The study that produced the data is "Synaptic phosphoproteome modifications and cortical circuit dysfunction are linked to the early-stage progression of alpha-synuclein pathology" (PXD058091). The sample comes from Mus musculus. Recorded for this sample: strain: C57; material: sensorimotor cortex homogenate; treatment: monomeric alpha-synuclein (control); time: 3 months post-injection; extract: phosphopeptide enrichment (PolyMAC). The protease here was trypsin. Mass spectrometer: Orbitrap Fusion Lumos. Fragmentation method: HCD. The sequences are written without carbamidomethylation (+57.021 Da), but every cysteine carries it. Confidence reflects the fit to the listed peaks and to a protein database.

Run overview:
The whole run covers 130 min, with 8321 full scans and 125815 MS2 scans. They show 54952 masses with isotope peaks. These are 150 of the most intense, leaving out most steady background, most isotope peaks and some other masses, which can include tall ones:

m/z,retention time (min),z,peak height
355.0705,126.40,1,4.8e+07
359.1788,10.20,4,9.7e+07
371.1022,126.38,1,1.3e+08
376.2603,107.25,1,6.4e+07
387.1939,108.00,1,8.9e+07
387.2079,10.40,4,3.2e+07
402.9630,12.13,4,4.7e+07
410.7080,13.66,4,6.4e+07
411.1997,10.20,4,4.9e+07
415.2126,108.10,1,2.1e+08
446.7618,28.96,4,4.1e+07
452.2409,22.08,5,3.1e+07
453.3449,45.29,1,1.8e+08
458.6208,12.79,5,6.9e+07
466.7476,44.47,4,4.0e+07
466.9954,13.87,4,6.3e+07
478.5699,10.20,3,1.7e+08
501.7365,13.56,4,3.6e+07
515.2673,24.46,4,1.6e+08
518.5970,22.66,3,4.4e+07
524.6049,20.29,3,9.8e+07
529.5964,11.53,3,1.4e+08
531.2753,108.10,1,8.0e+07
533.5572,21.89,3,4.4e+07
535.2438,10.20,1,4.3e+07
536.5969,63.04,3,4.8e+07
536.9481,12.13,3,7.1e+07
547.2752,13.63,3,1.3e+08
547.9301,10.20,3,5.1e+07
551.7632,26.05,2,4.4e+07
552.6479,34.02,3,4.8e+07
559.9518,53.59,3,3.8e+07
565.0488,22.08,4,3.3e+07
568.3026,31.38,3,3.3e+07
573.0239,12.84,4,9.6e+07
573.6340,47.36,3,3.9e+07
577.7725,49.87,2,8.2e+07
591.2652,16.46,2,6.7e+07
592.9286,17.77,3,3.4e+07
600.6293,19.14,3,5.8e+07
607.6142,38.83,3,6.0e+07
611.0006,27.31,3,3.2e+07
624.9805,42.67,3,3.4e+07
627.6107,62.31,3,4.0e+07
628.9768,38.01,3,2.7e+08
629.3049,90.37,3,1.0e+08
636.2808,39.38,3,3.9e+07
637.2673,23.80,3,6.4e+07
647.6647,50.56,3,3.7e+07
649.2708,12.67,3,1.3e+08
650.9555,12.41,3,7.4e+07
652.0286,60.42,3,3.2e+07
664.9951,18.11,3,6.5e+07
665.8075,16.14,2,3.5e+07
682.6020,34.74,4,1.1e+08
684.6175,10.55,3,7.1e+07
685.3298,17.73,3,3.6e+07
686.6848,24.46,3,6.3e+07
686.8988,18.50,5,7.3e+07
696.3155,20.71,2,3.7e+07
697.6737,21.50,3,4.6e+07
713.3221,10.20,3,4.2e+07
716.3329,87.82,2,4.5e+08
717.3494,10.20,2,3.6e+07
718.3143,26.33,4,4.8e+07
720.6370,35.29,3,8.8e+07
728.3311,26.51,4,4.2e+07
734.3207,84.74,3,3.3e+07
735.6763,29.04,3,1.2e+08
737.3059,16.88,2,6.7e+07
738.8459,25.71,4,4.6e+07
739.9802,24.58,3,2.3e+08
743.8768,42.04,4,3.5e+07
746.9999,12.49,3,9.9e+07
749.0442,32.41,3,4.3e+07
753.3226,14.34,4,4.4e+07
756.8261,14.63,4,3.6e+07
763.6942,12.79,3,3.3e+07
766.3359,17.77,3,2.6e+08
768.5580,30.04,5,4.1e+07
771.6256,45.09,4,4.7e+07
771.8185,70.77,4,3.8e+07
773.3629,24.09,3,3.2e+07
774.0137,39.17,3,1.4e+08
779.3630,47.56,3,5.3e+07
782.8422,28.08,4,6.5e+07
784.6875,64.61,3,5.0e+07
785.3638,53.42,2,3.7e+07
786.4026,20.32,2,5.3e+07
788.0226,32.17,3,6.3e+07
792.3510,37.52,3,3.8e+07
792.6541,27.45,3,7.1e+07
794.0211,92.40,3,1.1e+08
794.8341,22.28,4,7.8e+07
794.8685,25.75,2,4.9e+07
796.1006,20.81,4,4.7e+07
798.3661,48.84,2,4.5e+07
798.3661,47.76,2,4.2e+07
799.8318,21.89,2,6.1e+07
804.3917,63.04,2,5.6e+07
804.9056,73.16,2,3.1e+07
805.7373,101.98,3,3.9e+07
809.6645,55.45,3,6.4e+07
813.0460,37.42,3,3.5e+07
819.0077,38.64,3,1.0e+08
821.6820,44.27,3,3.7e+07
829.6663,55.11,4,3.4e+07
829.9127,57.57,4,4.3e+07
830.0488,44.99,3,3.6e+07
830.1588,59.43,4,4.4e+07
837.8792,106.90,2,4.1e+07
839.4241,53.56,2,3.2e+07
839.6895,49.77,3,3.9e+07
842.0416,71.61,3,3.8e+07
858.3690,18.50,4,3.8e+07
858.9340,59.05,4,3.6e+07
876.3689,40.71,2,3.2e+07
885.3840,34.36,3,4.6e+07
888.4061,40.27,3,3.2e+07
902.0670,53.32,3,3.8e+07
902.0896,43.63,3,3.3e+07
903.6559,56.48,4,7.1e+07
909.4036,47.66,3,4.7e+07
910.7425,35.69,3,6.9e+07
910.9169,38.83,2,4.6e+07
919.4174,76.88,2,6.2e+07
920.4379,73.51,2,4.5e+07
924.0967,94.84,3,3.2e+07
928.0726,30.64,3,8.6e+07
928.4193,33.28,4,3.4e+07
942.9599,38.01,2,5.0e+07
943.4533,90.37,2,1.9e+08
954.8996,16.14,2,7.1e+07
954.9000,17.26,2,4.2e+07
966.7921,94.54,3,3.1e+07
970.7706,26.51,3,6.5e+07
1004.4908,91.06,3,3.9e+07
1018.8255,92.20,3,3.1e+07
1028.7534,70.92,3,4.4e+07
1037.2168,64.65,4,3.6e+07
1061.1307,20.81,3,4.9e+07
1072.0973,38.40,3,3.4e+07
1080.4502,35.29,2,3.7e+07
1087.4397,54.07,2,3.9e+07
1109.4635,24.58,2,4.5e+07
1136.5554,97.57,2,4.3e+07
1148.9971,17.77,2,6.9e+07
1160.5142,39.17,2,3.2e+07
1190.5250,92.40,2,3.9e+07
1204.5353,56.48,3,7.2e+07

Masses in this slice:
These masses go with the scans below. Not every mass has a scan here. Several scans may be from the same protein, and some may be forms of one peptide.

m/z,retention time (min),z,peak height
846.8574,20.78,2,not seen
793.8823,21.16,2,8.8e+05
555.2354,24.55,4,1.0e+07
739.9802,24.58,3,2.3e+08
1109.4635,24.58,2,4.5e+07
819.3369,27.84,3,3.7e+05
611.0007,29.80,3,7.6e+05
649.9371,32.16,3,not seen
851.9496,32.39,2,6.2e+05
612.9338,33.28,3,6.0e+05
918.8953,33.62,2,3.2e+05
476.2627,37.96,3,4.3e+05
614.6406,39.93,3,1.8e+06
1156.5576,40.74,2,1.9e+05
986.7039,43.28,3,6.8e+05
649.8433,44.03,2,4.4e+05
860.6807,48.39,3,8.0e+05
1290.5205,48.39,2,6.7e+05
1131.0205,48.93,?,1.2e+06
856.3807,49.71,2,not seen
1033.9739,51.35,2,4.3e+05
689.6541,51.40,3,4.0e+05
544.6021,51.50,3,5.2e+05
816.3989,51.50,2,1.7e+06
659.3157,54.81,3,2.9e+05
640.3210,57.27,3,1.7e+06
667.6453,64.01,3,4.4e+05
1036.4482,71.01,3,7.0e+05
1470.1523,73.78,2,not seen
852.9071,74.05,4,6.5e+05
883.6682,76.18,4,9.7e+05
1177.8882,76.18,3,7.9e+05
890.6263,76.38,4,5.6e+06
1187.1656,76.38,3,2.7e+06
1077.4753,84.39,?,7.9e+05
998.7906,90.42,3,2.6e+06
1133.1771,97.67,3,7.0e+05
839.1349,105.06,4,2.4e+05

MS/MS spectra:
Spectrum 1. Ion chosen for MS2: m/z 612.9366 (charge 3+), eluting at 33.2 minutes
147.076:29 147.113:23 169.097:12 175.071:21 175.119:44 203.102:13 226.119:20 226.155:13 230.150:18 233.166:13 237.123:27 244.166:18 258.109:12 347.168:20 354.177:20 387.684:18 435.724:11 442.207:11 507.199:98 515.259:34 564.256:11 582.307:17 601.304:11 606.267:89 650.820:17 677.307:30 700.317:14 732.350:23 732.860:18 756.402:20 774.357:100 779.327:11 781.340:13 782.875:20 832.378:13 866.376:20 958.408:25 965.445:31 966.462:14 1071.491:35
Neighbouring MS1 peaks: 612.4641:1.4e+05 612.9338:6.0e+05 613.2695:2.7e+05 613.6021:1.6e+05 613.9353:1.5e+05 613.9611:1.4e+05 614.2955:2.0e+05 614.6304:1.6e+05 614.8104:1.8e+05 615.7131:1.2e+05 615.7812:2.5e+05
Candidate sequences: {"SSTYTKLS(+79.97)DPAVCGDR": "firm"}
Protein: Syntaphilin (Snph, Q80U23)
Peak identities: y1 175.119; y3 347.168; y4 507.199; y5 606.267; y6 677.307; y7 774.357; y7++ 387.684; y13++ 781.340; b2 175.071; y9-H3PO4 958.408; y10-H3PO4 1071.491; y12-H3PO4++ 650.820; y13-H3PO4++ 732.350; y14-H3PO4++ 782.875; y15-H2O++ 866.376; b3-H2O 258.109; a2 147.076; internal PA 169.097; internal TK 230.150

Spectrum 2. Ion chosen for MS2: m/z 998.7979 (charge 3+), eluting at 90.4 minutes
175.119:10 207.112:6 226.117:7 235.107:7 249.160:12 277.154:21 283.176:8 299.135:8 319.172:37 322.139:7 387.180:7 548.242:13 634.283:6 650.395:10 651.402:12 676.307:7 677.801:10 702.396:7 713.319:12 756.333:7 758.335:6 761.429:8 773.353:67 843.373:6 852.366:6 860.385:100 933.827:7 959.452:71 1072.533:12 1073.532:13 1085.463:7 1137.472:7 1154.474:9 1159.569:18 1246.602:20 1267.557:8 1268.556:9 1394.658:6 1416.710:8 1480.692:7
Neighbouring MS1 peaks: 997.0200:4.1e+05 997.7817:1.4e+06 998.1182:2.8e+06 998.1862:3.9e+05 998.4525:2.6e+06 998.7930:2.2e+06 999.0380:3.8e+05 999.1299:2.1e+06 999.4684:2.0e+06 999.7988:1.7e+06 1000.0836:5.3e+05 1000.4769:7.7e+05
Candidate sequences: {"IYIDS(+79.97)PTNTSISAASFSSLVSPQGGDGSR": "fair", "IYIDSPT(+79.97)NTSISAASFSSLVSPQGGDGSR": "speculative"}
Protein: Sphingomyelin phosphodiesterase 3 (Smpd3, Q9JJY3)
Peak identities for the first candidate: y1 175.119; y3 319.172; y6 548.242; y8 773.353; y8++ 387.180; y9 860.385; y10 959.452; y11 1072.533; y12 1159.569; y13 1246.602; y15 1480.692; b2 277.154; b9 1085.463; y8-NH3 756.333; b10-H2O 1154.474; b11-H2O 1267.557; b14-H3PO4 1416.710; a2 249.160; internal SF-CO 207.112; internal PQ 226.117; internal SF 235.107; internal SFS 322.139; y11 iso1 1073.532; b11-H2O iso1 1268.556

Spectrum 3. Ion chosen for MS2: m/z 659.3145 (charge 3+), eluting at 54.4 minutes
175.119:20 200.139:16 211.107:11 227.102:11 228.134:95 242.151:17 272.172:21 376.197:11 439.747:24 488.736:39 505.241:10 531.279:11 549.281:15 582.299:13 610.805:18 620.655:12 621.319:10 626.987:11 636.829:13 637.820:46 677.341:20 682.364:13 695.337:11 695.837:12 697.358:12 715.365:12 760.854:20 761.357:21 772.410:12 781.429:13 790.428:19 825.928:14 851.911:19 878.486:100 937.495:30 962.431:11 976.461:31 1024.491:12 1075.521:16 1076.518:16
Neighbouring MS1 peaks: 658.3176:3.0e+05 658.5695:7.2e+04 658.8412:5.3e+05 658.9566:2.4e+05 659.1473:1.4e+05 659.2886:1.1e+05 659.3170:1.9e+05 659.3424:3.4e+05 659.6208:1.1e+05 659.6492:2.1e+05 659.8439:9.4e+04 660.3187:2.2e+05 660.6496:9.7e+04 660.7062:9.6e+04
Candidate sequences: {"ASS(+79.97)PRPHPEFLQTLCR": "fair", "AS(+79.97)SPRPHPEFLQTLCR": "speculative"}
Protein: Integrator complex assembly factor BRAT1 (Brat1, Q8C3R1)
Peak identities for the first candidate: y1 175.119; y4 549.281; y5 677.341; y6 790.428; y7 937.495; y9++ 582.299; y13++ 825.928; y4-H2O 531.279; y6-H2O 772.410; b7-H3PO4 715.365

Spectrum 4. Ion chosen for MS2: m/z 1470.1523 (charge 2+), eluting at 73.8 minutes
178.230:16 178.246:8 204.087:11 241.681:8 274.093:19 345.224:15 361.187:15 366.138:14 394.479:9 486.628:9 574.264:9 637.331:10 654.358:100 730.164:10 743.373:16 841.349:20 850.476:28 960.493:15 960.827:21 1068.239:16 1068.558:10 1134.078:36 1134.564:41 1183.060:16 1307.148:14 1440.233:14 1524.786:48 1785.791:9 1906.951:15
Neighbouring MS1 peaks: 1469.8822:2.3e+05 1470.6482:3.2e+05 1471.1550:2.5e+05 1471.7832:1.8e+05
Candidate sequences: {"TYET(+79.97)PPPS(+79.97)PGLDPTFSNQPVPPDAVR": "speculative", "T(+79.97)YETPPPS(+79.97)PGLDPTFSNQPVPPDAVR": "speculative", "TY(+79.97)ETPPPS(+79.97)PGLDPTFSNQPVPPDAVR": "speculative"}
Protein: MAGUK p55 subfamily member 2 (Mpp2, Q9WV34), if the peptide is right
Peak identities for the first candidate: y3 345.224; y6 654.358; y8 850.476; y14 1524.786; y18 1906.951; y22++ 1183.060; y6-NH3 637.331; y22-H3PO4++ 1134.078

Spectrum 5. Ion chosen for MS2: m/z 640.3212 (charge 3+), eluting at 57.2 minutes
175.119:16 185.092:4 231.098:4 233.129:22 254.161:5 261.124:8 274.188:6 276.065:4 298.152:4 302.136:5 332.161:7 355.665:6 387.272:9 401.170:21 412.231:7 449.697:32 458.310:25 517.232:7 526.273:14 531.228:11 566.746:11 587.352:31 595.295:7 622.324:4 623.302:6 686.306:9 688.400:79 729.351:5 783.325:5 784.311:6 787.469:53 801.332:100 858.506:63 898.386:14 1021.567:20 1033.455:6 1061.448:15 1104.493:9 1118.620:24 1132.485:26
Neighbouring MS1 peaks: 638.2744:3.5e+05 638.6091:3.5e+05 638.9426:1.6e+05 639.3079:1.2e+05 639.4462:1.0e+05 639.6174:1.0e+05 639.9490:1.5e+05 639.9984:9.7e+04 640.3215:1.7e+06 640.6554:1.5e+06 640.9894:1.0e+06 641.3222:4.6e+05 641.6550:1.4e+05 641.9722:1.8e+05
Candidate sequences: {"RPSANCDPYAVTEAIVR": "firm"}
Protein: Glutamine synthetase (Glul, P15105)
Peak identities: y1 175.119; y2 274.188; y3 387.272; y4 458.310; y5 587.352; y6 688.400; y7 787.469; y8 858.506; y9 1021.567; y10 1118.620; b2 254.161; b4 412.231; b5 526.273; b6 686.306; b7 801.332; b7++ 401.170; b8 898.386; b8++ 449.697; b9 1061.448; b9++ 531.228; b10 1132.485; b10++ 566.746; b7-H2O 783.325; b7-NH3 784.311; a9 1033.455; a10 1104.493; internal PS 185.092; internal TE 231.098; internal PY-CO 233.129; internal PY 261.124; internal CD 276.065; internal TEA 302.136; internal PYA 332.161

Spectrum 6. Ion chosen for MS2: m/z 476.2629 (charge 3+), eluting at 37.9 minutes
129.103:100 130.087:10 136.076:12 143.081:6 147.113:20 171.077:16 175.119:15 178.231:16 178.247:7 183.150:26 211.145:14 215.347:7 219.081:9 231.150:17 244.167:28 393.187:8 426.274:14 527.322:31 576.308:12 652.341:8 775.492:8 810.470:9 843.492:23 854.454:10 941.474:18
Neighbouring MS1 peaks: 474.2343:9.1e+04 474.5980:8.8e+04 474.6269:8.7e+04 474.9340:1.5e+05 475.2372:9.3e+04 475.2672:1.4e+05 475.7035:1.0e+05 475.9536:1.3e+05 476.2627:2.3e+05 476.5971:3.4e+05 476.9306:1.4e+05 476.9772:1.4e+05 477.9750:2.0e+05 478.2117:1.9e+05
Candidate sequences: {"KFPISTTKIS(+79.97)PK": "good"}
Protein: Protein phosphatase 1 regulatory subunit 12A (Ppp1r12a, Q9DBR7)
Peak identities: y1 147.113; y2 244.167; y5 652.341; y7 854.454; y8 941.474; y10++ 576.308; y1-H2O 129.103; y1-NH3 130.087; y4-H3PO4 426.274; y8-H3PO4 843.492; y10-H3PO4++ 527.322

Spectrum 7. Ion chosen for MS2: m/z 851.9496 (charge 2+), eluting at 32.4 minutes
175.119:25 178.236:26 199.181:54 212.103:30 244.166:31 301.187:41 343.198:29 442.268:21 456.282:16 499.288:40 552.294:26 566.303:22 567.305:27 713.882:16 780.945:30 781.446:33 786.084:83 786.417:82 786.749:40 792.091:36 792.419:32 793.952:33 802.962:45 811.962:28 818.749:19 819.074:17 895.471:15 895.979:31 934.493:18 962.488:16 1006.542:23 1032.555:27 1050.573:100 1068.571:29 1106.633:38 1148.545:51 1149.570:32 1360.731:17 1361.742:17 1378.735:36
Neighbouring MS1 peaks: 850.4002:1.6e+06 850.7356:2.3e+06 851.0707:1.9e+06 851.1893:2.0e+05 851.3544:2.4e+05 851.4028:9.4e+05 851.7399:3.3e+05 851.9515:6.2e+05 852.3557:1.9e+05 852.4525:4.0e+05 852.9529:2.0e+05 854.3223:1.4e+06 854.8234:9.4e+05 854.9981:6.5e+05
Candidate sequences: {"LIGTAVPQRTS(+79.97)PTGPK": "fair", "LIGTAVPQRT(+79.97)SPTGPK": "speculative"}
Protein: Microtubule-associated protein RP/EB family member 3 (Mapre3, Q6PER3)
Peak identities for the first candidate: y2 244.166; y3 301.187; y5 499.288; y10 1148.545; b5 456.282; y10-H3PO4 1050.573; y14-H3PO4 1378.735; b11-H3PO4 1106.633; b14-H3PO4 1361.742; a2 199.181; p-H3PO4++ 802.962; internal IGTA 343.198

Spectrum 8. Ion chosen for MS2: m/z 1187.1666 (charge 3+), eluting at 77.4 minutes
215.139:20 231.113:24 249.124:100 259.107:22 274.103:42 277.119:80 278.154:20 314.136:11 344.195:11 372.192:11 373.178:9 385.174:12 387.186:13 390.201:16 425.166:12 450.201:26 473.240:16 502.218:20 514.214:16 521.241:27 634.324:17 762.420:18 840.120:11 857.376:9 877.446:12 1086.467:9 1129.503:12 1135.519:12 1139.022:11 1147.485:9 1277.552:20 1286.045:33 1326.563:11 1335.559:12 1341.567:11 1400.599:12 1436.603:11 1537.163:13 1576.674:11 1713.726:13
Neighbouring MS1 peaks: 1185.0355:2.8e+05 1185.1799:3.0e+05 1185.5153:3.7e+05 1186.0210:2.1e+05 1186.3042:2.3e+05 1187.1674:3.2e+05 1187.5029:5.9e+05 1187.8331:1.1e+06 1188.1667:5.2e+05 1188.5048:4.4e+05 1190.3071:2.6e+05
Candidate sequences: {"EFITGDVEPTDAESAWHS(+79.97)ENEEEDKLAGDMK": "good"}
Protein: Nucleosome assembly protein 1-like 4 (Nap1l4, Q78ZA7)
Peak identities: y2 278.154; y4 450.201; y5 521.241; y6 634.324; y7 762.420; y8 877.446; y10 1135.519; b2 277.119; b3 390.201; y14-H3PO4 1576.674; y15-H3PO4 1713.726; y15-H3PO4++ 857.376; y20-H3PO4++ 1129.503; y23-H3PO4++ 1286.045; b2-H2O 259.107; b3-H2O 372.192; b4-H2O 473.240; a2 249.124; internal IT 215.139; internal TGD 274.103; internal PTD 314.136; internal PTDA 385.174; internal ITGD 387.186; internal EEDK 502.218; internal PTDAE 514.214

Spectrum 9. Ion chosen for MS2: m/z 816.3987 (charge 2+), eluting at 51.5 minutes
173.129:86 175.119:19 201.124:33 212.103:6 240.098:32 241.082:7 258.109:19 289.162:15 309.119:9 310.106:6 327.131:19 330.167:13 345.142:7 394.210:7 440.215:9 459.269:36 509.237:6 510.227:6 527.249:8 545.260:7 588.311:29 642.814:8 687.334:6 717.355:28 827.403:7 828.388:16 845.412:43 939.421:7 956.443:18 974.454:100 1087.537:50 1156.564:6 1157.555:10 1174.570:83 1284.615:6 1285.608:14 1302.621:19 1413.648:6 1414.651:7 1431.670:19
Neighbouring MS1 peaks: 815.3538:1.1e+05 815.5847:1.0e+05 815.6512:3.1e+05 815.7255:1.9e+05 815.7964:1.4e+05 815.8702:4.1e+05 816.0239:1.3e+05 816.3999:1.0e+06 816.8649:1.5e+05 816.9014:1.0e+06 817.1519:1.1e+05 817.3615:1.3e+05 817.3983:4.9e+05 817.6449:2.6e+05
Candidate sequences: {"SIEQSIEQEEGLNR": "firm"}
Protein: Syntaxin-1A (Stx1a, O35526)
Peak identities: y1 175.119; y2 289.162; y4 459.269; y5 588.311; y6 717.355; y7 845.412; y8 974.454; y9 1087.537; y10 1174.570; y11 1302.621; y12 1431.670; b2 201.124; b3 330.167; b5 545.260; y7-H2O 827.403; y7-NH3 828.388; y8-H2O 956.443; y10-H2O 1156.564; y10-NH3 1157.555; y11-H2O 1284.615; y11-NH3 1285.608; y11-H2O++ 642.814; y12-NH3 1414.651; b4-H2O 440.215; b5-H2O 527.249; a2 173.129; internal EQ-H2O 240.098; internal EQ 258.109; internal EQS-H2O 327.131; internal EQS 345.142

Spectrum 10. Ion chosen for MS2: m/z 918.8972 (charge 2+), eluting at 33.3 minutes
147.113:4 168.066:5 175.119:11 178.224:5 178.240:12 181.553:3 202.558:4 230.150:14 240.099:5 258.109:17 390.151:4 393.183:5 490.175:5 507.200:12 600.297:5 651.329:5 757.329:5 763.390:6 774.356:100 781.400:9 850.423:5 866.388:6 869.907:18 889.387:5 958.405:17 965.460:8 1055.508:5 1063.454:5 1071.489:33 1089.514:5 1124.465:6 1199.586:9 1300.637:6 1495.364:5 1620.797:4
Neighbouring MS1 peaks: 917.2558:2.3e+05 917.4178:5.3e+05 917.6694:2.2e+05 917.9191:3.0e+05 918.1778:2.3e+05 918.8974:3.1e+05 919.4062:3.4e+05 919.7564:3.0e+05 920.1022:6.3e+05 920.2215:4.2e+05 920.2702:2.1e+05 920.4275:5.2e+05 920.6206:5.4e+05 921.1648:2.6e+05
The same neutral mass as scan 1, in a different charge state and at about the same time. Recurring here: scan 1's y1, y4 and y7.
Candidate sequences: {"SSTYTKLS(+79.97)DPAVCGDR": "firm"}
Protein: Syntaphilin (Snph, Q80U23)
Peak identities: y1 175.119; y4 507.200; y7 774.356; y8 889.387; b7 781.400; y4-NH3 490.175; y7-NH3 757.329; y9-H3PO4 958.405; y10-H3PO4 1071.489; y11-H3PO4 1199.586; y11-H3PO4++ 600.297; y12-H3PO4 1300.637; y15-H2O++ 866.388; b3-H2O 258.109; b7-H2O 763.390; b8-H3PO4 850.423; b9-H3PO4 965.460; p-H3PO4++ 869.907; internal TK 230.150

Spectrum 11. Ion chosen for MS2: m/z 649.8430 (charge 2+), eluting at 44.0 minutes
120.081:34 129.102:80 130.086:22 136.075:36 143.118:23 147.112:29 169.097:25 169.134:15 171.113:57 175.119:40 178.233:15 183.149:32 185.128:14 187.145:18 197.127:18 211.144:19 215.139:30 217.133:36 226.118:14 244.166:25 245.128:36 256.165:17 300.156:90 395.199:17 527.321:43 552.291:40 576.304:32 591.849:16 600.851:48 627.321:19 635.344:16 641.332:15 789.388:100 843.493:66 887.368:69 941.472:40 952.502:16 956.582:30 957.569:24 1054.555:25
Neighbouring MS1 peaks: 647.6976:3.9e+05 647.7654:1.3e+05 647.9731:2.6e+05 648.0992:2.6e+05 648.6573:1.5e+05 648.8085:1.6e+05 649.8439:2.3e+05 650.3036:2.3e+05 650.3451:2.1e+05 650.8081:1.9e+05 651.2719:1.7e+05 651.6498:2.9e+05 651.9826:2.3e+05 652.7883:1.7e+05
Compared with scan 6, this peptide measures about 128.10 Da lighter. The peaks in common include that scan's y1, y2, y8 and y10++.
Candidate sequences: {"FPISTTKIS(+79.97)PK": "fair", "FPISTT(+79.97)KISPK": "speculative", "FPIST(+79.97)TKISPK": "speculative"}
Protein: Protein phosphatase 1 regulatory subunit 12A (Ppp1r12a, Q9DBR7)
Peak identities for the first candidate: y1 147.112; y2 244.166; y8 941.472; y9 1054.555; y10++ 576.304; b2 245.128; y1-H2O 129.102; y1-NH3 130.086; y8-H3PO4 843.493; y9-H3PO4 956.582; y10-H3PO4++ 527.321; a2 217.133; p-H3PO4++ 600.851; p-NH3++ 641.332; immonium F 120.081

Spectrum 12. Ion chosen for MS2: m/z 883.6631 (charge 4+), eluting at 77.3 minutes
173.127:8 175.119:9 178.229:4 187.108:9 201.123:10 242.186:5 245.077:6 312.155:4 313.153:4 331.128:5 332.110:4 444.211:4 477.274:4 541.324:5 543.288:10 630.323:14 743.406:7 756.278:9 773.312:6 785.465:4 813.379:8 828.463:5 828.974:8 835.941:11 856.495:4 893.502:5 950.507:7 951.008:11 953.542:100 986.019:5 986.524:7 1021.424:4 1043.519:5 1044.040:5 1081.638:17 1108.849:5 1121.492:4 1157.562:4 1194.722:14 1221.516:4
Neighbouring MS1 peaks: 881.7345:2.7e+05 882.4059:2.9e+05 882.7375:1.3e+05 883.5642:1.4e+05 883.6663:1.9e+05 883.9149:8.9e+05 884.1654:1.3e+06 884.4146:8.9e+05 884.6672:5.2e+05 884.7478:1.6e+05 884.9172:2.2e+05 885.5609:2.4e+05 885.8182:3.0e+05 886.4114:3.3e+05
Candidate sequences: {"ISENYSDKS(+79.97)DVENADESSSSILKPLISPAAER": "tentative", "ISENYS(+79.97)DKSDVENADESSSSILKPLISPAAER": "tentative", "ISENY(+79.97)SDKSDVENADESSSSILKPLISPAAER": "speculative"}
Protein: Anion exchange protein (Slc4a4, E9Q8N8)
Peak identities for the first candidate: y1 175.119; y5 543.288; y6 630.323; y7 743.406; y8 856.495; y9 953.542; y9++ 477.274; y10 1081.638; y10++ 541.324; y11 1194.722; y16++ 828.463; y18++ 950.507; y19++ 986.019; b2 201.123; b4 444.211; b3-H2O 312.155; a2 173.127; internal LK 242.186; internal DE 245.077; internal SEN 331.128; internal DES 332.110; y18++ iso1 951.008; y19++ iso1 986.524

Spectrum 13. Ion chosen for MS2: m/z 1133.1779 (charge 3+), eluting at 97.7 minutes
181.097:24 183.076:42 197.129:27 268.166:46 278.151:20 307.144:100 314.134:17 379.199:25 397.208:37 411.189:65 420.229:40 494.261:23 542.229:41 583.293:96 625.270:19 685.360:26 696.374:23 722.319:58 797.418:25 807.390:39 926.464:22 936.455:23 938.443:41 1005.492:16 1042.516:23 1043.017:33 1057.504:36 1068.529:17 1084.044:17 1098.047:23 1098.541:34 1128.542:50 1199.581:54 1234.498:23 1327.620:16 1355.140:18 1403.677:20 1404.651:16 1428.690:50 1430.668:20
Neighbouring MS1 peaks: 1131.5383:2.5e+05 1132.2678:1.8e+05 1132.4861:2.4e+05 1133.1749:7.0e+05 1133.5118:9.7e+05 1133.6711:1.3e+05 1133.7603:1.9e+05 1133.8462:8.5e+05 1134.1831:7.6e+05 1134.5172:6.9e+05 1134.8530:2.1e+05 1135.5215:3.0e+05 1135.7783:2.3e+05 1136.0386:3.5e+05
Candidate sequences: {"(+42.01)-SALT(+79.97)PPTDMPT(+79.97)PTTDKITQAAMETIYLCK": "good", "(+42.01)-S(+79.97)ALTPPTDMPT(+79.97)PTTDKITQAAMETIYLCK": "speculative"}
Protein: Protein RUFY3 (Rufy3, Q9D394)
Peak identities for the first candidate: y2 307.144; y3 420.229; y4 583.293; y5 696.374; y6 797.418; y7 926.464; y8 1057.504; y9 1128.542; y10 1199.581; y11 1327.620; y12 1428.690; y18++ 1042.516; y19-H3PO4++ 1084.044; b2-H2O 183.076; b4-H3PO4 397.208; b5-H3PO4 494.261; b8-H3PO4 807.390; b9-H3PO4 938.443; internal PTD 314.134; internal PPTD 411.189; internal PPTDM 542.229; y18++ iso1 1043.017

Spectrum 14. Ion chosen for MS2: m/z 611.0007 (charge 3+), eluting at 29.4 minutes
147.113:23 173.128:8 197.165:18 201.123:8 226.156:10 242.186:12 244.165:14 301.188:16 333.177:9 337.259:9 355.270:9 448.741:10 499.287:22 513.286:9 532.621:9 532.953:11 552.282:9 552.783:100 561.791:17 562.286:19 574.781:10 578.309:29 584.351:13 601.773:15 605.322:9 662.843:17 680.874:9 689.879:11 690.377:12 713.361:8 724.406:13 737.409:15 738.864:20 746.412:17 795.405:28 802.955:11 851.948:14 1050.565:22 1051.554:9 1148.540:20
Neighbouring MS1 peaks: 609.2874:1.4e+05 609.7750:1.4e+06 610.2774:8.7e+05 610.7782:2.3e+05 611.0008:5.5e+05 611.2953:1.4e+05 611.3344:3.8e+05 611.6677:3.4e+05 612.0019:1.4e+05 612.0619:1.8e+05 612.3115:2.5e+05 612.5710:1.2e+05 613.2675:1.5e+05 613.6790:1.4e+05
Candidate sequences: {"KLIGTAVPQRTS(+79.97)PTGPK": "good", "KLIGTAVPQRT(+79.97)SPTGPK": "speculative"}
Protein: Microtubule-associated protein RP/EB family member 3 (Mapre3, Q6PER3)
Peak identities for the first candidate: y1 147.113; y2 244.165; y3 301.188; y5 499.287; y10 1148.540; y10++ 574.781; y14++ 738.864; y15++ 795.405; y16++ 851.948; b2 242.186; b3 355.270; y2-H2O 226.156; y10-H3PO4 1050.565; y14-H3PO4++ 689.879; y15-H3PO4++ 746.412; y16-H3PO4++ 802.955; b3-H2O 337.259; p-NH3+++ 605.322; y14-H3PO4++ iso1 690.377

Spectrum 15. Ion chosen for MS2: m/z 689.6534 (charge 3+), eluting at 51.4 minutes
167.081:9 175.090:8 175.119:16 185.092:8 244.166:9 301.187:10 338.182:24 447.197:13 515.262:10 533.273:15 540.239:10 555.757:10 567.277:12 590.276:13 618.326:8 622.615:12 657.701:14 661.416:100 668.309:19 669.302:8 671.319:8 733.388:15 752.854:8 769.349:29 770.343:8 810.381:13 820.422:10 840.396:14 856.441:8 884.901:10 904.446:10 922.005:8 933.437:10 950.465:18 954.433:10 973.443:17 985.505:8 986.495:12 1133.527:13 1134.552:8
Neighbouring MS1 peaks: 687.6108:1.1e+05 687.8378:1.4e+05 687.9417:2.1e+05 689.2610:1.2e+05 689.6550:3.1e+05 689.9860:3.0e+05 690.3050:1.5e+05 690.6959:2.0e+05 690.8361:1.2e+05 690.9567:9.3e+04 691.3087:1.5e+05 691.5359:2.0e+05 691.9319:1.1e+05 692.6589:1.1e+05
Candidate sequences: {"KFVEVMSEYNATQSDYR": "firm"}
Protein: Syntaxin-1A (Stx1a, O35526)
Peak identities: y1 175.119; y2 338.182; y4 540.239; y5 668.309; y6 769.349; y7 840.396; y8 954.433; b8 950.465; b8-NH3 933.437

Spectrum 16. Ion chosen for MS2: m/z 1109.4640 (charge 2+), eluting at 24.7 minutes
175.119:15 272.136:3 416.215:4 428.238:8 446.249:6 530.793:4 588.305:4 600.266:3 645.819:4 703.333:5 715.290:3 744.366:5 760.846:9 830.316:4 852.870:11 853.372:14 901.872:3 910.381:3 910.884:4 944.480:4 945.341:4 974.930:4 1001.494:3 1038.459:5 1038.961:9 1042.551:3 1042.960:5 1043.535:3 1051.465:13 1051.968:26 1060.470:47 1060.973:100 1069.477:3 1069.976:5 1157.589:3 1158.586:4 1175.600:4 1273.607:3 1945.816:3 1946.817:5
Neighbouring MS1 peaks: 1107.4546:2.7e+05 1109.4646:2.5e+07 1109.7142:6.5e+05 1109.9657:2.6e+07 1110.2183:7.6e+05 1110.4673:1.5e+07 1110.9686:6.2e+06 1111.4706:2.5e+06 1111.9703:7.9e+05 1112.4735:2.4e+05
Candidate sequences: {"TAKDS(+79.97)DDDDDVTVTVDRDR": "firm"}
Protein: Syntaxin-1A (Stx1a, O35526)
Peak identities: y1 175.119; y3 446.249; y9++ 530.793; y10 1175.600; y10++ 588.305; y11++ 645.819; y12++ 703.333; y13++ 760.846; b4 416.215; y2-H2O 272.136; y3-H2O 428.238; y6-NH3 744.366; y8-NH3 944.480; y10-H2O 1157.589; y10-NH3 1158.586; y11-NH3 1273.607; y15-H3PO4++ 852.870; y16-H3PO4++ 910.381; b6-H3PO4 600.266; b7-H3PO4 715.290; b8-H3PO4 830.316; b9-H3PO4 945.341; b18-H3PO4 1945.816; p-H3PO4++ 1060.470; y15-H3PO4++ iso1 853.372; y16-H3PO4++ iso1 910.884; p-H3PO4++ iso1 1060.973; b18-H3PO4 iso1 1946.817

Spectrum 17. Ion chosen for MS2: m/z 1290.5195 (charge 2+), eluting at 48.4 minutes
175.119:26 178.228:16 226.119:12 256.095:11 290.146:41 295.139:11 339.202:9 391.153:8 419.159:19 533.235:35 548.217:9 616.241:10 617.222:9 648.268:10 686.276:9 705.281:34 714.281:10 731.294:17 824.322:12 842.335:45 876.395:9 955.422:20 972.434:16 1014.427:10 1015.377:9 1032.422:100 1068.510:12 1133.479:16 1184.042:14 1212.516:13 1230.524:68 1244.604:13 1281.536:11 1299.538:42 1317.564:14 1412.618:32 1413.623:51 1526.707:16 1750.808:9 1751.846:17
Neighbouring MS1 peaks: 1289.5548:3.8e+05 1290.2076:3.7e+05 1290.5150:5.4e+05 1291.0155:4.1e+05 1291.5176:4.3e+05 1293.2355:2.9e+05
Candidate sequences: {"QSYGES(+79.97)PQLLS(+79.97)PTPTEGDQDDR": "good"}
Protein: Isoform 4 of Actin-binding LIM protein 2 (Ablim2, Q8BL65-4) (or a close relative)
Peak identities: y1 175.119; y2 290.146; y4 533.235; y5 648.268; y6 705.281; y9 1032.422; y10 1133.479; y11 1230.524; y15++ 876.395; y9-H2O 1014.427; y11-H2O 1212.516; y12-H3PO4 1299.538; y13-H3PO4 1412.618; y16-H3PO4 1750.808; b4-NH3 419.159; b7-H3PO4 731.294; b9-H3PO4 972.434; internal PQ 226.119; internal PQL 339.202; y13-H3PO4 iso1 1413.623

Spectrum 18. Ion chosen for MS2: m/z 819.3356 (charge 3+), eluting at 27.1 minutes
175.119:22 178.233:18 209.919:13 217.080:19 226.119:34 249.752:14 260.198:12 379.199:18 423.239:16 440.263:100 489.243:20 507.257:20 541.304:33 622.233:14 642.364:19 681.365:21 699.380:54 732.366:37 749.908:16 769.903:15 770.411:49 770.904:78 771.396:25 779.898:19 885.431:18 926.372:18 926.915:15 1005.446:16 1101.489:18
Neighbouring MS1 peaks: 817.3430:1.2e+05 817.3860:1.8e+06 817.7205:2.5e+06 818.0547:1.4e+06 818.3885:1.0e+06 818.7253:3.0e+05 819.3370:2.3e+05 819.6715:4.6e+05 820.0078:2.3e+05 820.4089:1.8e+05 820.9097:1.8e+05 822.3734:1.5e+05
Candidate sequences: {"AGPPPSPGAPS(+79.97)DDDDDDAGTTPPAR": "good"}
Protein: Beta-1 adrenergic receptor (Adrb1, P34971)
Peak identities: y1 175.119; y4 440.263; y5 541.304; y6 642.364; y7 699.380; y8 770.411; y9 885.431; b3 226.119; b6 507.257; b9 732.366; y4-NH3 423.239; y7-H2O 681.365; y19-H3PO4++ 926.372; b6-H2O 489.243; internal PPPS 379.199

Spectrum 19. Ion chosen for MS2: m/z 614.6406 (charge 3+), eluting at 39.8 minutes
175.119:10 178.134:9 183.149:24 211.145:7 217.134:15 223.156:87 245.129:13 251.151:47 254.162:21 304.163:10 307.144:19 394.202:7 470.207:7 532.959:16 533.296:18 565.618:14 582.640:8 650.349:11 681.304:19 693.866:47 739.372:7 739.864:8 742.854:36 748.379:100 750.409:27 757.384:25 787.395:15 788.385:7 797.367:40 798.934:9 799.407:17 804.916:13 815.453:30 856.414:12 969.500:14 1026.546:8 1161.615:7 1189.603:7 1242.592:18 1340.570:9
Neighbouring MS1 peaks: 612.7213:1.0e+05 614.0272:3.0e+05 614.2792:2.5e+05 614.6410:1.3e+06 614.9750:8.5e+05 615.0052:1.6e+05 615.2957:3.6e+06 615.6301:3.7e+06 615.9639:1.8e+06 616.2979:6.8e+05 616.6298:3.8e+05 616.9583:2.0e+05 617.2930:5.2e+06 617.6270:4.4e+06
Candidate sequences: {"FPISTTKIS(+79.97)PKEEER": "firm"}
Protein: Protein phosphatase 1 regulatory subunit 12A (Ppp1r12a, Q9DBR7)
Peak identities: y1 175.119; y2 304.163; y6 787.395; y6++ 394.202; y12++ 742.854; y14+++ 565.618; b2 245.129; y7-H3PO4 856.414; y8-H3PO4 969.500; y11-H3PO4++ 650.349; y12-H3PO4++ 693.866; y13-H3PO4++ 750.409; y14-H3PO4++ 798.934; a2 217.134

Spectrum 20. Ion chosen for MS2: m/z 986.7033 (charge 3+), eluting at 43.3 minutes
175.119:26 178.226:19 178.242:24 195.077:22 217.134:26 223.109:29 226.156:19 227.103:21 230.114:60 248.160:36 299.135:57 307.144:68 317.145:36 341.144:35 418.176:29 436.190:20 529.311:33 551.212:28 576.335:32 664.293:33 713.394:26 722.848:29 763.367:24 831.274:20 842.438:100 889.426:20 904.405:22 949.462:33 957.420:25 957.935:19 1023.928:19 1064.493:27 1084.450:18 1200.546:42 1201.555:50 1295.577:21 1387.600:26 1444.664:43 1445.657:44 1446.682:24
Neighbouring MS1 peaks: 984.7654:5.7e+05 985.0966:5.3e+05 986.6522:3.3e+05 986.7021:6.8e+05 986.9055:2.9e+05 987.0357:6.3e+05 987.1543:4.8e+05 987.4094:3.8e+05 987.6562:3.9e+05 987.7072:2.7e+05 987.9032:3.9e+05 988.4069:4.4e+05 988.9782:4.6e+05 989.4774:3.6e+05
Candidate sequences: {"YS(+79.97)DTTDS(+79.97)DPENEPFDEDQHSQITK": "speculative", "YS(+79.97)DTT(+79.97)DSDPENEPFDEDQHSQITK": "speculative", "YSDT(+79.97)TDS(+79.97)DPENEPFDEDQHSQITK": "speculative", "YS(+79.97)DT(+79.97)TDSDPENEPFDEDQHSQITK": "speculative"}
Protein: Phosphatidylinositol 3,4,5-trisphosphate 3-phosphatase and dual-specificity protein phosphatase PTEN (Pten, Q3UUN5), if the peptide is right
Peak identities for the first candidate: y2 248.160; y5 576.335; y6 713.394; y10 1200.546; y12 1444.664; y12++ 722.848; y16++ 957.420; y10 iso1 1201.555; y12 iso1 1445.657

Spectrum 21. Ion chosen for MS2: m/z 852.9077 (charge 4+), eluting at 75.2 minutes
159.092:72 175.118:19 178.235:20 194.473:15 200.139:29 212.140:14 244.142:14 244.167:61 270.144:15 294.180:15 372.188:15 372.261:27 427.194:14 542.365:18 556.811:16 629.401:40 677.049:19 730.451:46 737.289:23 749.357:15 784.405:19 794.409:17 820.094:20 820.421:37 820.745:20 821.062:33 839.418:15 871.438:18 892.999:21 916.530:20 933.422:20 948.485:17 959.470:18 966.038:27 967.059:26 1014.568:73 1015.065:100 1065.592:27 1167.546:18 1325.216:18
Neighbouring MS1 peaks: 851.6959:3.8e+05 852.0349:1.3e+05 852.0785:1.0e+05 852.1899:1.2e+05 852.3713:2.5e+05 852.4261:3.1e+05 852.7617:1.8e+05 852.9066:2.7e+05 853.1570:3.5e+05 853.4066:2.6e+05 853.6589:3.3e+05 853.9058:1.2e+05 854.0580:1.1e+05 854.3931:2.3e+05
Candidate sequences: {"SKSS(+79.97)PTS(+79.97)PTSCTPPPRPPVLEEWTSVAKPK": "tentative", "S(+79.97)KSSPTS(+79.97)PTSCTPPPRPPVLEEWTSVAKPK": "speculative", "SKS(+79.97)SPTS(+79.97)PTSCTPPPRPPVLEEWTSVAKPK": "speculative", "SKSS(+79.97)PT(+79.97)SPTSCTPPPRPPVLEEWTSVAKPK": "speculative"}
Protein: RAS guanyl-releasing protein 2 (Rasgrp2, Q9QUG9), if the peptide is right
Peak identities for the first candidate: y2 244.167; y3 372.261; y5 542.365; y6 629.401; y7 730.451; y8 916.530; y17++ 966.038; y18++ 1014.568; b4-H3PO4 372.188; b7-H3PO4 737.289; internal PPV 294.180; immonium W 159.092; y18++ iso1 1015.065

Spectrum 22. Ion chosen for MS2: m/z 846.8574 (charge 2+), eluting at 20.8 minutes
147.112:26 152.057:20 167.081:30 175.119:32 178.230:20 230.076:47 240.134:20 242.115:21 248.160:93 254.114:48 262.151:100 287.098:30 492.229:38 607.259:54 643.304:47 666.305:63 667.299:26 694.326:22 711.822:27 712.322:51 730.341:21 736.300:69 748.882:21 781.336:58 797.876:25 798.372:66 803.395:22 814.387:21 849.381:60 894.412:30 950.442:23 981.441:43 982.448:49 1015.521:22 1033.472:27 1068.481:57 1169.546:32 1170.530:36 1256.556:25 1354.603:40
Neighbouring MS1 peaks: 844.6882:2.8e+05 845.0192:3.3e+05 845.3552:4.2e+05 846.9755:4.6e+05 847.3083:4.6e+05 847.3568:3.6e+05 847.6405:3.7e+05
Candidate sequences: {"TAS(+79.97)PSTSSIDSTTDSR": "good"}
Protein: Arf-GAP with coiled-coil, ANK repeat and PH domain-containing protein (Acap3, Q6NXL5)
Peak identities: y1 175.119; y2 262.151; y6 666.305; y7 781.336; y8 894.412; y9 981.441; y10 1068.481; y11 1169.546; y12 1256.556; y14-H3PO4++ 711.822; b3-H3PO4 242.115; b9-H3PO4 814.387; p-H3PO4++ 797.876; y9 iso1 982.448

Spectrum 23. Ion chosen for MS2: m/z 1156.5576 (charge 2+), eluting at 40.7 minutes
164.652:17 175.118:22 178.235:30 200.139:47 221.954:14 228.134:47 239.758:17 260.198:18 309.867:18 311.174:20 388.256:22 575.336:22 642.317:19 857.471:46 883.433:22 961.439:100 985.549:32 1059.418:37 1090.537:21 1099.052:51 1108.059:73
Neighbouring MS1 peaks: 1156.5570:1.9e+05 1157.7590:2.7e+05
Candidate sequences: {"NLTSSSLNDIS(+79.97)DKPEKDQLK": "speculative", "NLTSSS(+79.97)LNDISDKPEKDQLK": "speculative", "NLT(+79.97)SSSLNDISDKPEKDQLK": "speculative", "NLTSS(+79.97)SLNDISDKPEKDQLK": "speculative"}
Protein: Anion exchange protein (Slc4a4, E9Q8N8), if the peptide is right
Peak identities for the first candidate: y2 260.198; y3 388.256; y7 857.471; b2 228.134; y19-H2O++ 1090.537; b3-H2O 311.174; a2 200.139

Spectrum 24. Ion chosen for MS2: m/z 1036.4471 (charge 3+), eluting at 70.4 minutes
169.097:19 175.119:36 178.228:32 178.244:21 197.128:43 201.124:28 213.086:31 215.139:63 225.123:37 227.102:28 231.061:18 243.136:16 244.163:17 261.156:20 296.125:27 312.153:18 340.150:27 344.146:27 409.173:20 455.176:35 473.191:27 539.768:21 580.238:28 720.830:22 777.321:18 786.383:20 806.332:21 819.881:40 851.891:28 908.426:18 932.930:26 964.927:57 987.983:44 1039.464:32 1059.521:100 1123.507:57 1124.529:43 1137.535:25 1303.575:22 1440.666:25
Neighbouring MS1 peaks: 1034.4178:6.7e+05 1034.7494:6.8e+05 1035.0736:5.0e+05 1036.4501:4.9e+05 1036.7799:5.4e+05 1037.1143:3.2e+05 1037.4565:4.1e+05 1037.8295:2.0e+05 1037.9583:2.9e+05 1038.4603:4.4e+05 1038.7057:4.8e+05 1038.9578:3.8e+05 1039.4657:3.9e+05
Candidate sequences: {"ELDDISLT(+79.97)PDPEPTHEDPNYLM(+15.99)ANER": "fair", "ELDDIS(+79.97)LTPDPEPTHEDPNYLM(+15.99)ANER": "speculative"}
Protein: Protein RUFY3 (Rufy3, Q9D394)
Peak identities for the first candidate: y1 175.119; y9 1123.507; y14++ 851.891; y16++ 964.927; b2 243.136; b4 473.191; b7 786.383; y9-CH4SO 1059.521; y14-CH4SO++ 819.881; y16-CH4SO++ 932.930; y25-H3PO4++ 1440.666; b2-H2O 225.123; b3-H2O 340.150; b4-H2O 455.176; a2 215.139; internal LDD 344.146; internal PTHED 580.238

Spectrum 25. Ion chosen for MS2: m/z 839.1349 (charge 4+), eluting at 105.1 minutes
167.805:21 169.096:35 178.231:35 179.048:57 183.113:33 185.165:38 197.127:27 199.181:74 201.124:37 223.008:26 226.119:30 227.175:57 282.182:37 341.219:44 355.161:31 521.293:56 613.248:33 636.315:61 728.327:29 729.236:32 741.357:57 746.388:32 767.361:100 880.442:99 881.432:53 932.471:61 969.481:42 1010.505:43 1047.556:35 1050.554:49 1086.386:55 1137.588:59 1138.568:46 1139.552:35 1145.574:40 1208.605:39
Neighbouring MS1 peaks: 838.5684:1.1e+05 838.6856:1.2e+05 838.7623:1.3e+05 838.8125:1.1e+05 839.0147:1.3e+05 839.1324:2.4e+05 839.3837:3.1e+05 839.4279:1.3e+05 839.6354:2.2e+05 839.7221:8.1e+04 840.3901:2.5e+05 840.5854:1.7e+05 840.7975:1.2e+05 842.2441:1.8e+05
Candidate sequences: {"TTTS(+79.97)EELEDMLESGNPAIFASGIIMDSSISK": "speculative", "T(+79.97)TTSEELEDMLESGNPAIFASGIIMDSSISK": "speculative", "TT(+79.97)TSEELEDMLESGNPAIFASGIIMDSSISK": "speculative", "TTT(+79.97)SEELEDMLESGNPAIFASGIIMDSSISK": "speculative"}
Protein: Syntaxin-1A (Stx1a, O35526)
Peak identities for the first candidate: y5 521.293; y6 636.315; y7 767.361; y8 880.442; y10 1050.554; y11 1137.588; y12 1208.605; b6 729.236; b9 1086.386; internal PAI 282.182

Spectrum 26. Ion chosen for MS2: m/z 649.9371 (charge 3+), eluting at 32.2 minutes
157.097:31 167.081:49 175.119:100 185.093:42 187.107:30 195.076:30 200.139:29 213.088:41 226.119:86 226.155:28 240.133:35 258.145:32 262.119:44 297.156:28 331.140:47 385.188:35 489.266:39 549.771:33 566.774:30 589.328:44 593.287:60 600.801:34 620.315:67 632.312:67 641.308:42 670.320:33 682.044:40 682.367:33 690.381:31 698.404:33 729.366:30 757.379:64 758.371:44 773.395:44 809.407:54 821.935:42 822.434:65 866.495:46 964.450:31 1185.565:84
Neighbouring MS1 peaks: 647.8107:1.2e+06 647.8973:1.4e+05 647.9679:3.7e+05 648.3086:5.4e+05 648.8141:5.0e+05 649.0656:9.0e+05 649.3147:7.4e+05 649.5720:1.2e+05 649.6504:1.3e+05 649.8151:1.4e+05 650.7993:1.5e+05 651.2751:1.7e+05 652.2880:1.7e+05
Candidate sequences: no peptide assigned

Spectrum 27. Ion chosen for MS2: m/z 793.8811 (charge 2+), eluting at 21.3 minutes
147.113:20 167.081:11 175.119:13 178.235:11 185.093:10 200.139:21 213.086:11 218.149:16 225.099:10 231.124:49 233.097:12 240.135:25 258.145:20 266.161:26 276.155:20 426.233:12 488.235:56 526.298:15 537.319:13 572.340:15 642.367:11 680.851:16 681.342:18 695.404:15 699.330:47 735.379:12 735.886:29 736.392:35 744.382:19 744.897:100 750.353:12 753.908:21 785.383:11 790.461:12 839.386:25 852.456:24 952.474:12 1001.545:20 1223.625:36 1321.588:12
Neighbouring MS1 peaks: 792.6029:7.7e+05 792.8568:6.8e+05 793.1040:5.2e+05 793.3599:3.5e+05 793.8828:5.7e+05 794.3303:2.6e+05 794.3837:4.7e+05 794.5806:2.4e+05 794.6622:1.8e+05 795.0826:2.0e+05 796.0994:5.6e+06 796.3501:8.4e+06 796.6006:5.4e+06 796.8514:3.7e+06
Candidate sequences: {"KHSAILAS(+79.97)PNPDEK": "firm"}
Protein: Syntaxin-1A (Stx1a, O35526)
Peak identities: y1 147.113; y2 276.155; y4 488.235; y6 699.330; b2 266.161; b5 537.319; y2-H2O 258.145; y8-H3PO4 839.386; y9-H3PO4 952.474; y12-H3PO4 1223.625; y13-H3PO4++ 680.851; b8-H3PO4 790.461; b10-H3PO4 1001.545; p-H3PO4++ 744.897; internal PD-CO 185.093; internal PD 213.086; internal HS 225.099

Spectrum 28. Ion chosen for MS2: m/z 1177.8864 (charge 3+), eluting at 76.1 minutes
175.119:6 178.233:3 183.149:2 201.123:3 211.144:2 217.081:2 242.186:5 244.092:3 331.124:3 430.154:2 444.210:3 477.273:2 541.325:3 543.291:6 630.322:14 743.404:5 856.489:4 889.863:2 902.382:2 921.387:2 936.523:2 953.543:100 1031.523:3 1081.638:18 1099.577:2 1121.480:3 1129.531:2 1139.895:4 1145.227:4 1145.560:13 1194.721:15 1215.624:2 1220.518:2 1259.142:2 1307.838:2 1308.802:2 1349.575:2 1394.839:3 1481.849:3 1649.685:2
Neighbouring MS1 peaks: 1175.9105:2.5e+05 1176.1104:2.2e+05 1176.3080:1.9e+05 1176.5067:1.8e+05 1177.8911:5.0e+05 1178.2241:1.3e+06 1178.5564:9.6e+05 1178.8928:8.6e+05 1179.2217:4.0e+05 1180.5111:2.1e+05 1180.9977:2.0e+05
Candidate sequences: {"ISENYSDKS(+79.97)DVENADESSSSILKPLISPAAER": "tentative", "ISENYS(+79.97)DKSDVENADESSSSILKPLISPAAER": "tentative"}
Protein: Anion exchange protein (Slc4a4, E9Q8N8)
Peak identities for the first candidate: y1 175.119; y5 543.291; y6 630.322; y7 743.404; y8 856.489; y9 953.543; y9++ 477.273; y10 1081.638; y10++ 541.325; y11 1194.721; y13 1394.839; b2 201.123; b4 444.210; y9-NH3 936.523; b10-H3PO4 1121.480; b12-H3PO4 1349.575; b15-H3PO4 1649.685; b16-H3PO4++ 889.863; p-H3PO4+++ 1145.227; internal PL-CO 183.149; internal PL 211.144; internal SE 217.081; internal LK 242.186; internal EN 244.092; internal SEN 331.124; p-H3PO4+++ iso1 1145.560

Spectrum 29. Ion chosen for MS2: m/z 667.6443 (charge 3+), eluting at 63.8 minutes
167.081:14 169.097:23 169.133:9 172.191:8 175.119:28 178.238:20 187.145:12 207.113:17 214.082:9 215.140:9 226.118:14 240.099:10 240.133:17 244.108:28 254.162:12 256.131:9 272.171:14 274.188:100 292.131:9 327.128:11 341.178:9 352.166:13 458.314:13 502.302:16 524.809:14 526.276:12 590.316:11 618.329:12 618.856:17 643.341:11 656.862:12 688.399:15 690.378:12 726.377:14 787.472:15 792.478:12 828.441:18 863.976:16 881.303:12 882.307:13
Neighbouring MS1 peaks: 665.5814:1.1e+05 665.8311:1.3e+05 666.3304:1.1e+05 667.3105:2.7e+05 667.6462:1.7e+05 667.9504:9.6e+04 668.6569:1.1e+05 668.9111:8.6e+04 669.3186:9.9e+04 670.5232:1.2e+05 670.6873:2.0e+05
Candidate sequences: {"RPSANCDPY(+79.97)AVTEAIVR via the M+2 peak": "tentative", "RPS(+79.97)ANCDPYAVTEAIVR via the M+2 peak": "speculative"}
Protein: Glutamine synthetase (Glul, P15105)
Peak identities for the first candidate: y1 175.119; y2 274.188; y4 458.314; y6 688.399; y7 787.472; b2 254.162; b5 526.276; internal PSA 256.131

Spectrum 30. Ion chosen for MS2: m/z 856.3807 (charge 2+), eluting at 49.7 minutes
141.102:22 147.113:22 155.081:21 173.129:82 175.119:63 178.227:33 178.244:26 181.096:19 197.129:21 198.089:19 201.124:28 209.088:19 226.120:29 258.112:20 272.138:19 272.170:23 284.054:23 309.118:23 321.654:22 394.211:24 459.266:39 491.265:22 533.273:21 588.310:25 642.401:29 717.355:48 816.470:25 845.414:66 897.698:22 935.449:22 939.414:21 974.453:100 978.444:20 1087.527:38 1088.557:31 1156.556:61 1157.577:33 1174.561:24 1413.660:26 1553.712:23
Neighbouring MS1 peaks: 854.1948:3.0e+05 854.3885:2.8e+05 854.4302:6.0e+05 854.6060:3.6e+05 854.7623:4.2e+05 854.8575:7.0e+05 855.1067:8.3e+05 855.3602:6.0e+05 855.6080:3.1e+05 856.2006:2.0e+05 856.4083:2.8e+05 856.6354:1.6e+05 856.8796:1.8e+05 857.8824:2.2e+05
Relative to scan 9, the neutral mass is about 79.96 Da heavier. Shared peaks include that scan's b2, y1, y4, y5, y6, y7, y8 and y9.
Candidate sequences: {"SIEQS(+79.97)IEQEEGLNR": "firm"}
Protein: Syntaxin-1A (Stx1a, O35526)
Peak identities: y1 175.119; y4 459.266; y5 588.310; y6 717.355; y7 845.414; y8 974.453; y9 1087.527; b2 201.124; y2-NH3 272.138; y10-H3PO4 1156.556; y12-H3PO4 1413.660; a2 173.129

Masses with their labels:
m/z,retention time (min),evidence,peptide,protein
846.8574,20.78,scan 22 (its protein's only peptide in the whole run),TAS(+79.97)PSTSSIDSTTDSR,Acap3 (rests on one peptide)
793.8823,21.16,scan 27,KHSAILAS(+79.97)PNPDEK,Stx1a
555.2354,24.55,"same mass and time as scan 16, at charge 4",TAKDS(+79.97)DDDDDVTVTVDRDR,Stx1a
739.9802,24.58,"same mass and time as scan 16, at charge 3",TAKDS(+79.97)DDDDDVTVTVDRDR,Stx1a
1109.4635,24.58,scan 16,TAKDS(+79.97)DDDDDVTVTVDRDR,Stx1a
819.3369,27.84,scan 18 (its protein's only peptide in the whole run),AGPPPSPGAPS(+79.97)DDDDDDAGTTPPAR,Adrb1 (rests on one peptide)
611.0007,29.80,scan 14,KLIGTAVPQRTS(+79.97)PTGPK (site uncertain),Mapre3
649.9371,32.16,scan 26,unknown,-
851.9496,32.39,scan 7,LIGTAVPQRTS(+79.97)PTGPK (site uncertain),Mapre3
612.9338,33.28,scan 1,SSTYTKLS(+79.97)DPAVCGDR,Snph
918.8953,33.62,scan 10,SSTYTKLS(+79.97)DPAVCGDR,Snph
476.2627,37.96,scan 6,KFPISTTKIS(+79.97)PK,Ppp1r12a
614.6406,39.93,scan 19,FPISTTKIS(+79.97)PKEEER,Ppp1r12a
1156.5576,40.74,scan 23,NLTSSSLNDIS(+79.97)DKPEKDQLK (only a guess),"Slc4a4, if the peptide is right"
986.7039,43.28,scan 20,YS(+79.97)DTTDS(+79.97)DPENEPFDEDQHSQITK (only a guess),"Pten, if the peptide is right"
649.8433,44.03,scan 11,FPISTTKIS(+79.97)PK (site uncertain),Ppp1r12a
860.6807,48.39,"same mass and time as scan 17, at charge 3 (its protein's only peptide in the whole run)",QSYGES(+79.97)PQLLS(+79.97)PTPTEGDQDDR,Ablim2 (or a close relative) (rests on one peptide)
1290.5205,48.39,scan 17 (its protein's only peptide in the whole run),QSYGES(+79.97)PQLLS(+79.97)PTPTEGDQDDR,Ablim2 (or a close relative) (rests on one peptide)
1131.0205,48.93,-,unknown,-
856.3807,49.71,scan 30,SIEQS(+79.97)IEQEEGLNR,Stx1a
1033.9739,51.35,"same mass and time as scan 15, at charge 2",KFVEVMSEYNATQSDYR,Stx1a
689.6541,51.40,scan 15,KFVEVMSEYNATQSDYR,Stx1a
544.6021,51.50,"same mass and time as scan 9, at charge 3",SIEQSIEQEEGLNR,Stx1a
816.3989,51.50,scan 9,SIEQSIEQEEGLNR,Stx1a
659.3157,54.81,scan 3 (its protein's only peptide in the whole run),ASS(+79.97)PRPHPEFLQTLCR (site uncertain),Brat1 (rests on one peptide)
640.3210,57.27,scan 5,RPSANCDPYAVTEAIVR,Glul
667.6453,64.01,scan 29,RPSANCDPY(+79.97)AVTEAIVR via the M+2 peak (site uncertain),Glul
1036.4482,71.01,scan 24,ELDDISLT(+79.97)PDPEPTHEDPNYLM(+15.99)ANER (site uncertain),Rufy3
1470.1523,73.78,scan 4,TYET(+79.97)PPPS(+79.97)PGLDPTFSNQPVPPDAVR (only a guess),"Mpp2, if the peptide is right"
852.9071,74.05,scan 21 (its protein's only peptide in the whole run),SKSS(+79.97)PTS(+79.97)PTSCTPPPRPPVLEEWTSVAKPK (only a guess),"Rasgrp2, if the peptide is right (rests on one peptide)"
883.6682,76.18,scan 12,ISENYSDKS(+79.97)DVENADESSSSILKPLISPAAER (site uncertain),Slc4a4
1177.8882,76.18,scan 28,ISENYSDKS(+79.97)DVENADESSSSILKPLISPAAER (site uncertain),Slc4a4
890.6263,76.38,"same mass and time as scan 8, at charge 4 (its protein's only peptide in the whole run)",EFITGDVEPTDAESAWHS(+79.97)ENEEEDKLAGDMK,Nap1l4 (rests on one peptide)
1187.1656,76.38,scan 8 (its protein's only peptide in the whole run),EFITGDVEPTDAESAWHS(+79.97)ENEEEDKLAGDMK,Nap1l4 (rests on one peptide)
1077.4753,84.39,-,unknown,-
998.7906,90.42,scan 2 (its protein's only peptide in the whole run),IYIDS(+79.97)PTNTSISAASFSSLVSPQGGDGSR (site uncertain),Smpd3 (rests on one peptide)
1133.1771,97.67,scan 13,(+42.01)-SALT(+79.97)PPTDMPT(+79.97)PTTDKITQAAMETIYLCK (site uncertain),Rufy3
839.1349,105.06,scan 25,TTTS(+79.97)EELEDMLESGNPAIFASGIIMDSSISK (site uncertain),Stx1a

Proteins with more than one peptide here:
- Scans 6, 11 and 19: 3 peptides of Protein phosphatase 1 regulatory subunit 12A (Ppp1r12a, Q9DBR7). These scans cover residues 413-428 of its 1029 residues.
- Scans 7 and 14: 2 peptides of Microtubule-associated protein RP/EB family member 3 (Mapre3, Q6PER3). These scans cover residues 151-167 of its 281 residues.
- Scans 9, 15, 16, 25, 27 and 30: 5 peptides of Syntaxin-1A (Stx1a, O35526). These scans cover residues 10-28, 57-70, 95-108, 126-142 and 159-189 of its 288 residues.
- Scans 13 and 24: 2 peptides of Protein RUFY3 (Rufy3, Q9D394). These scans cover residues 2-30 and 44-69 of its 469 residues.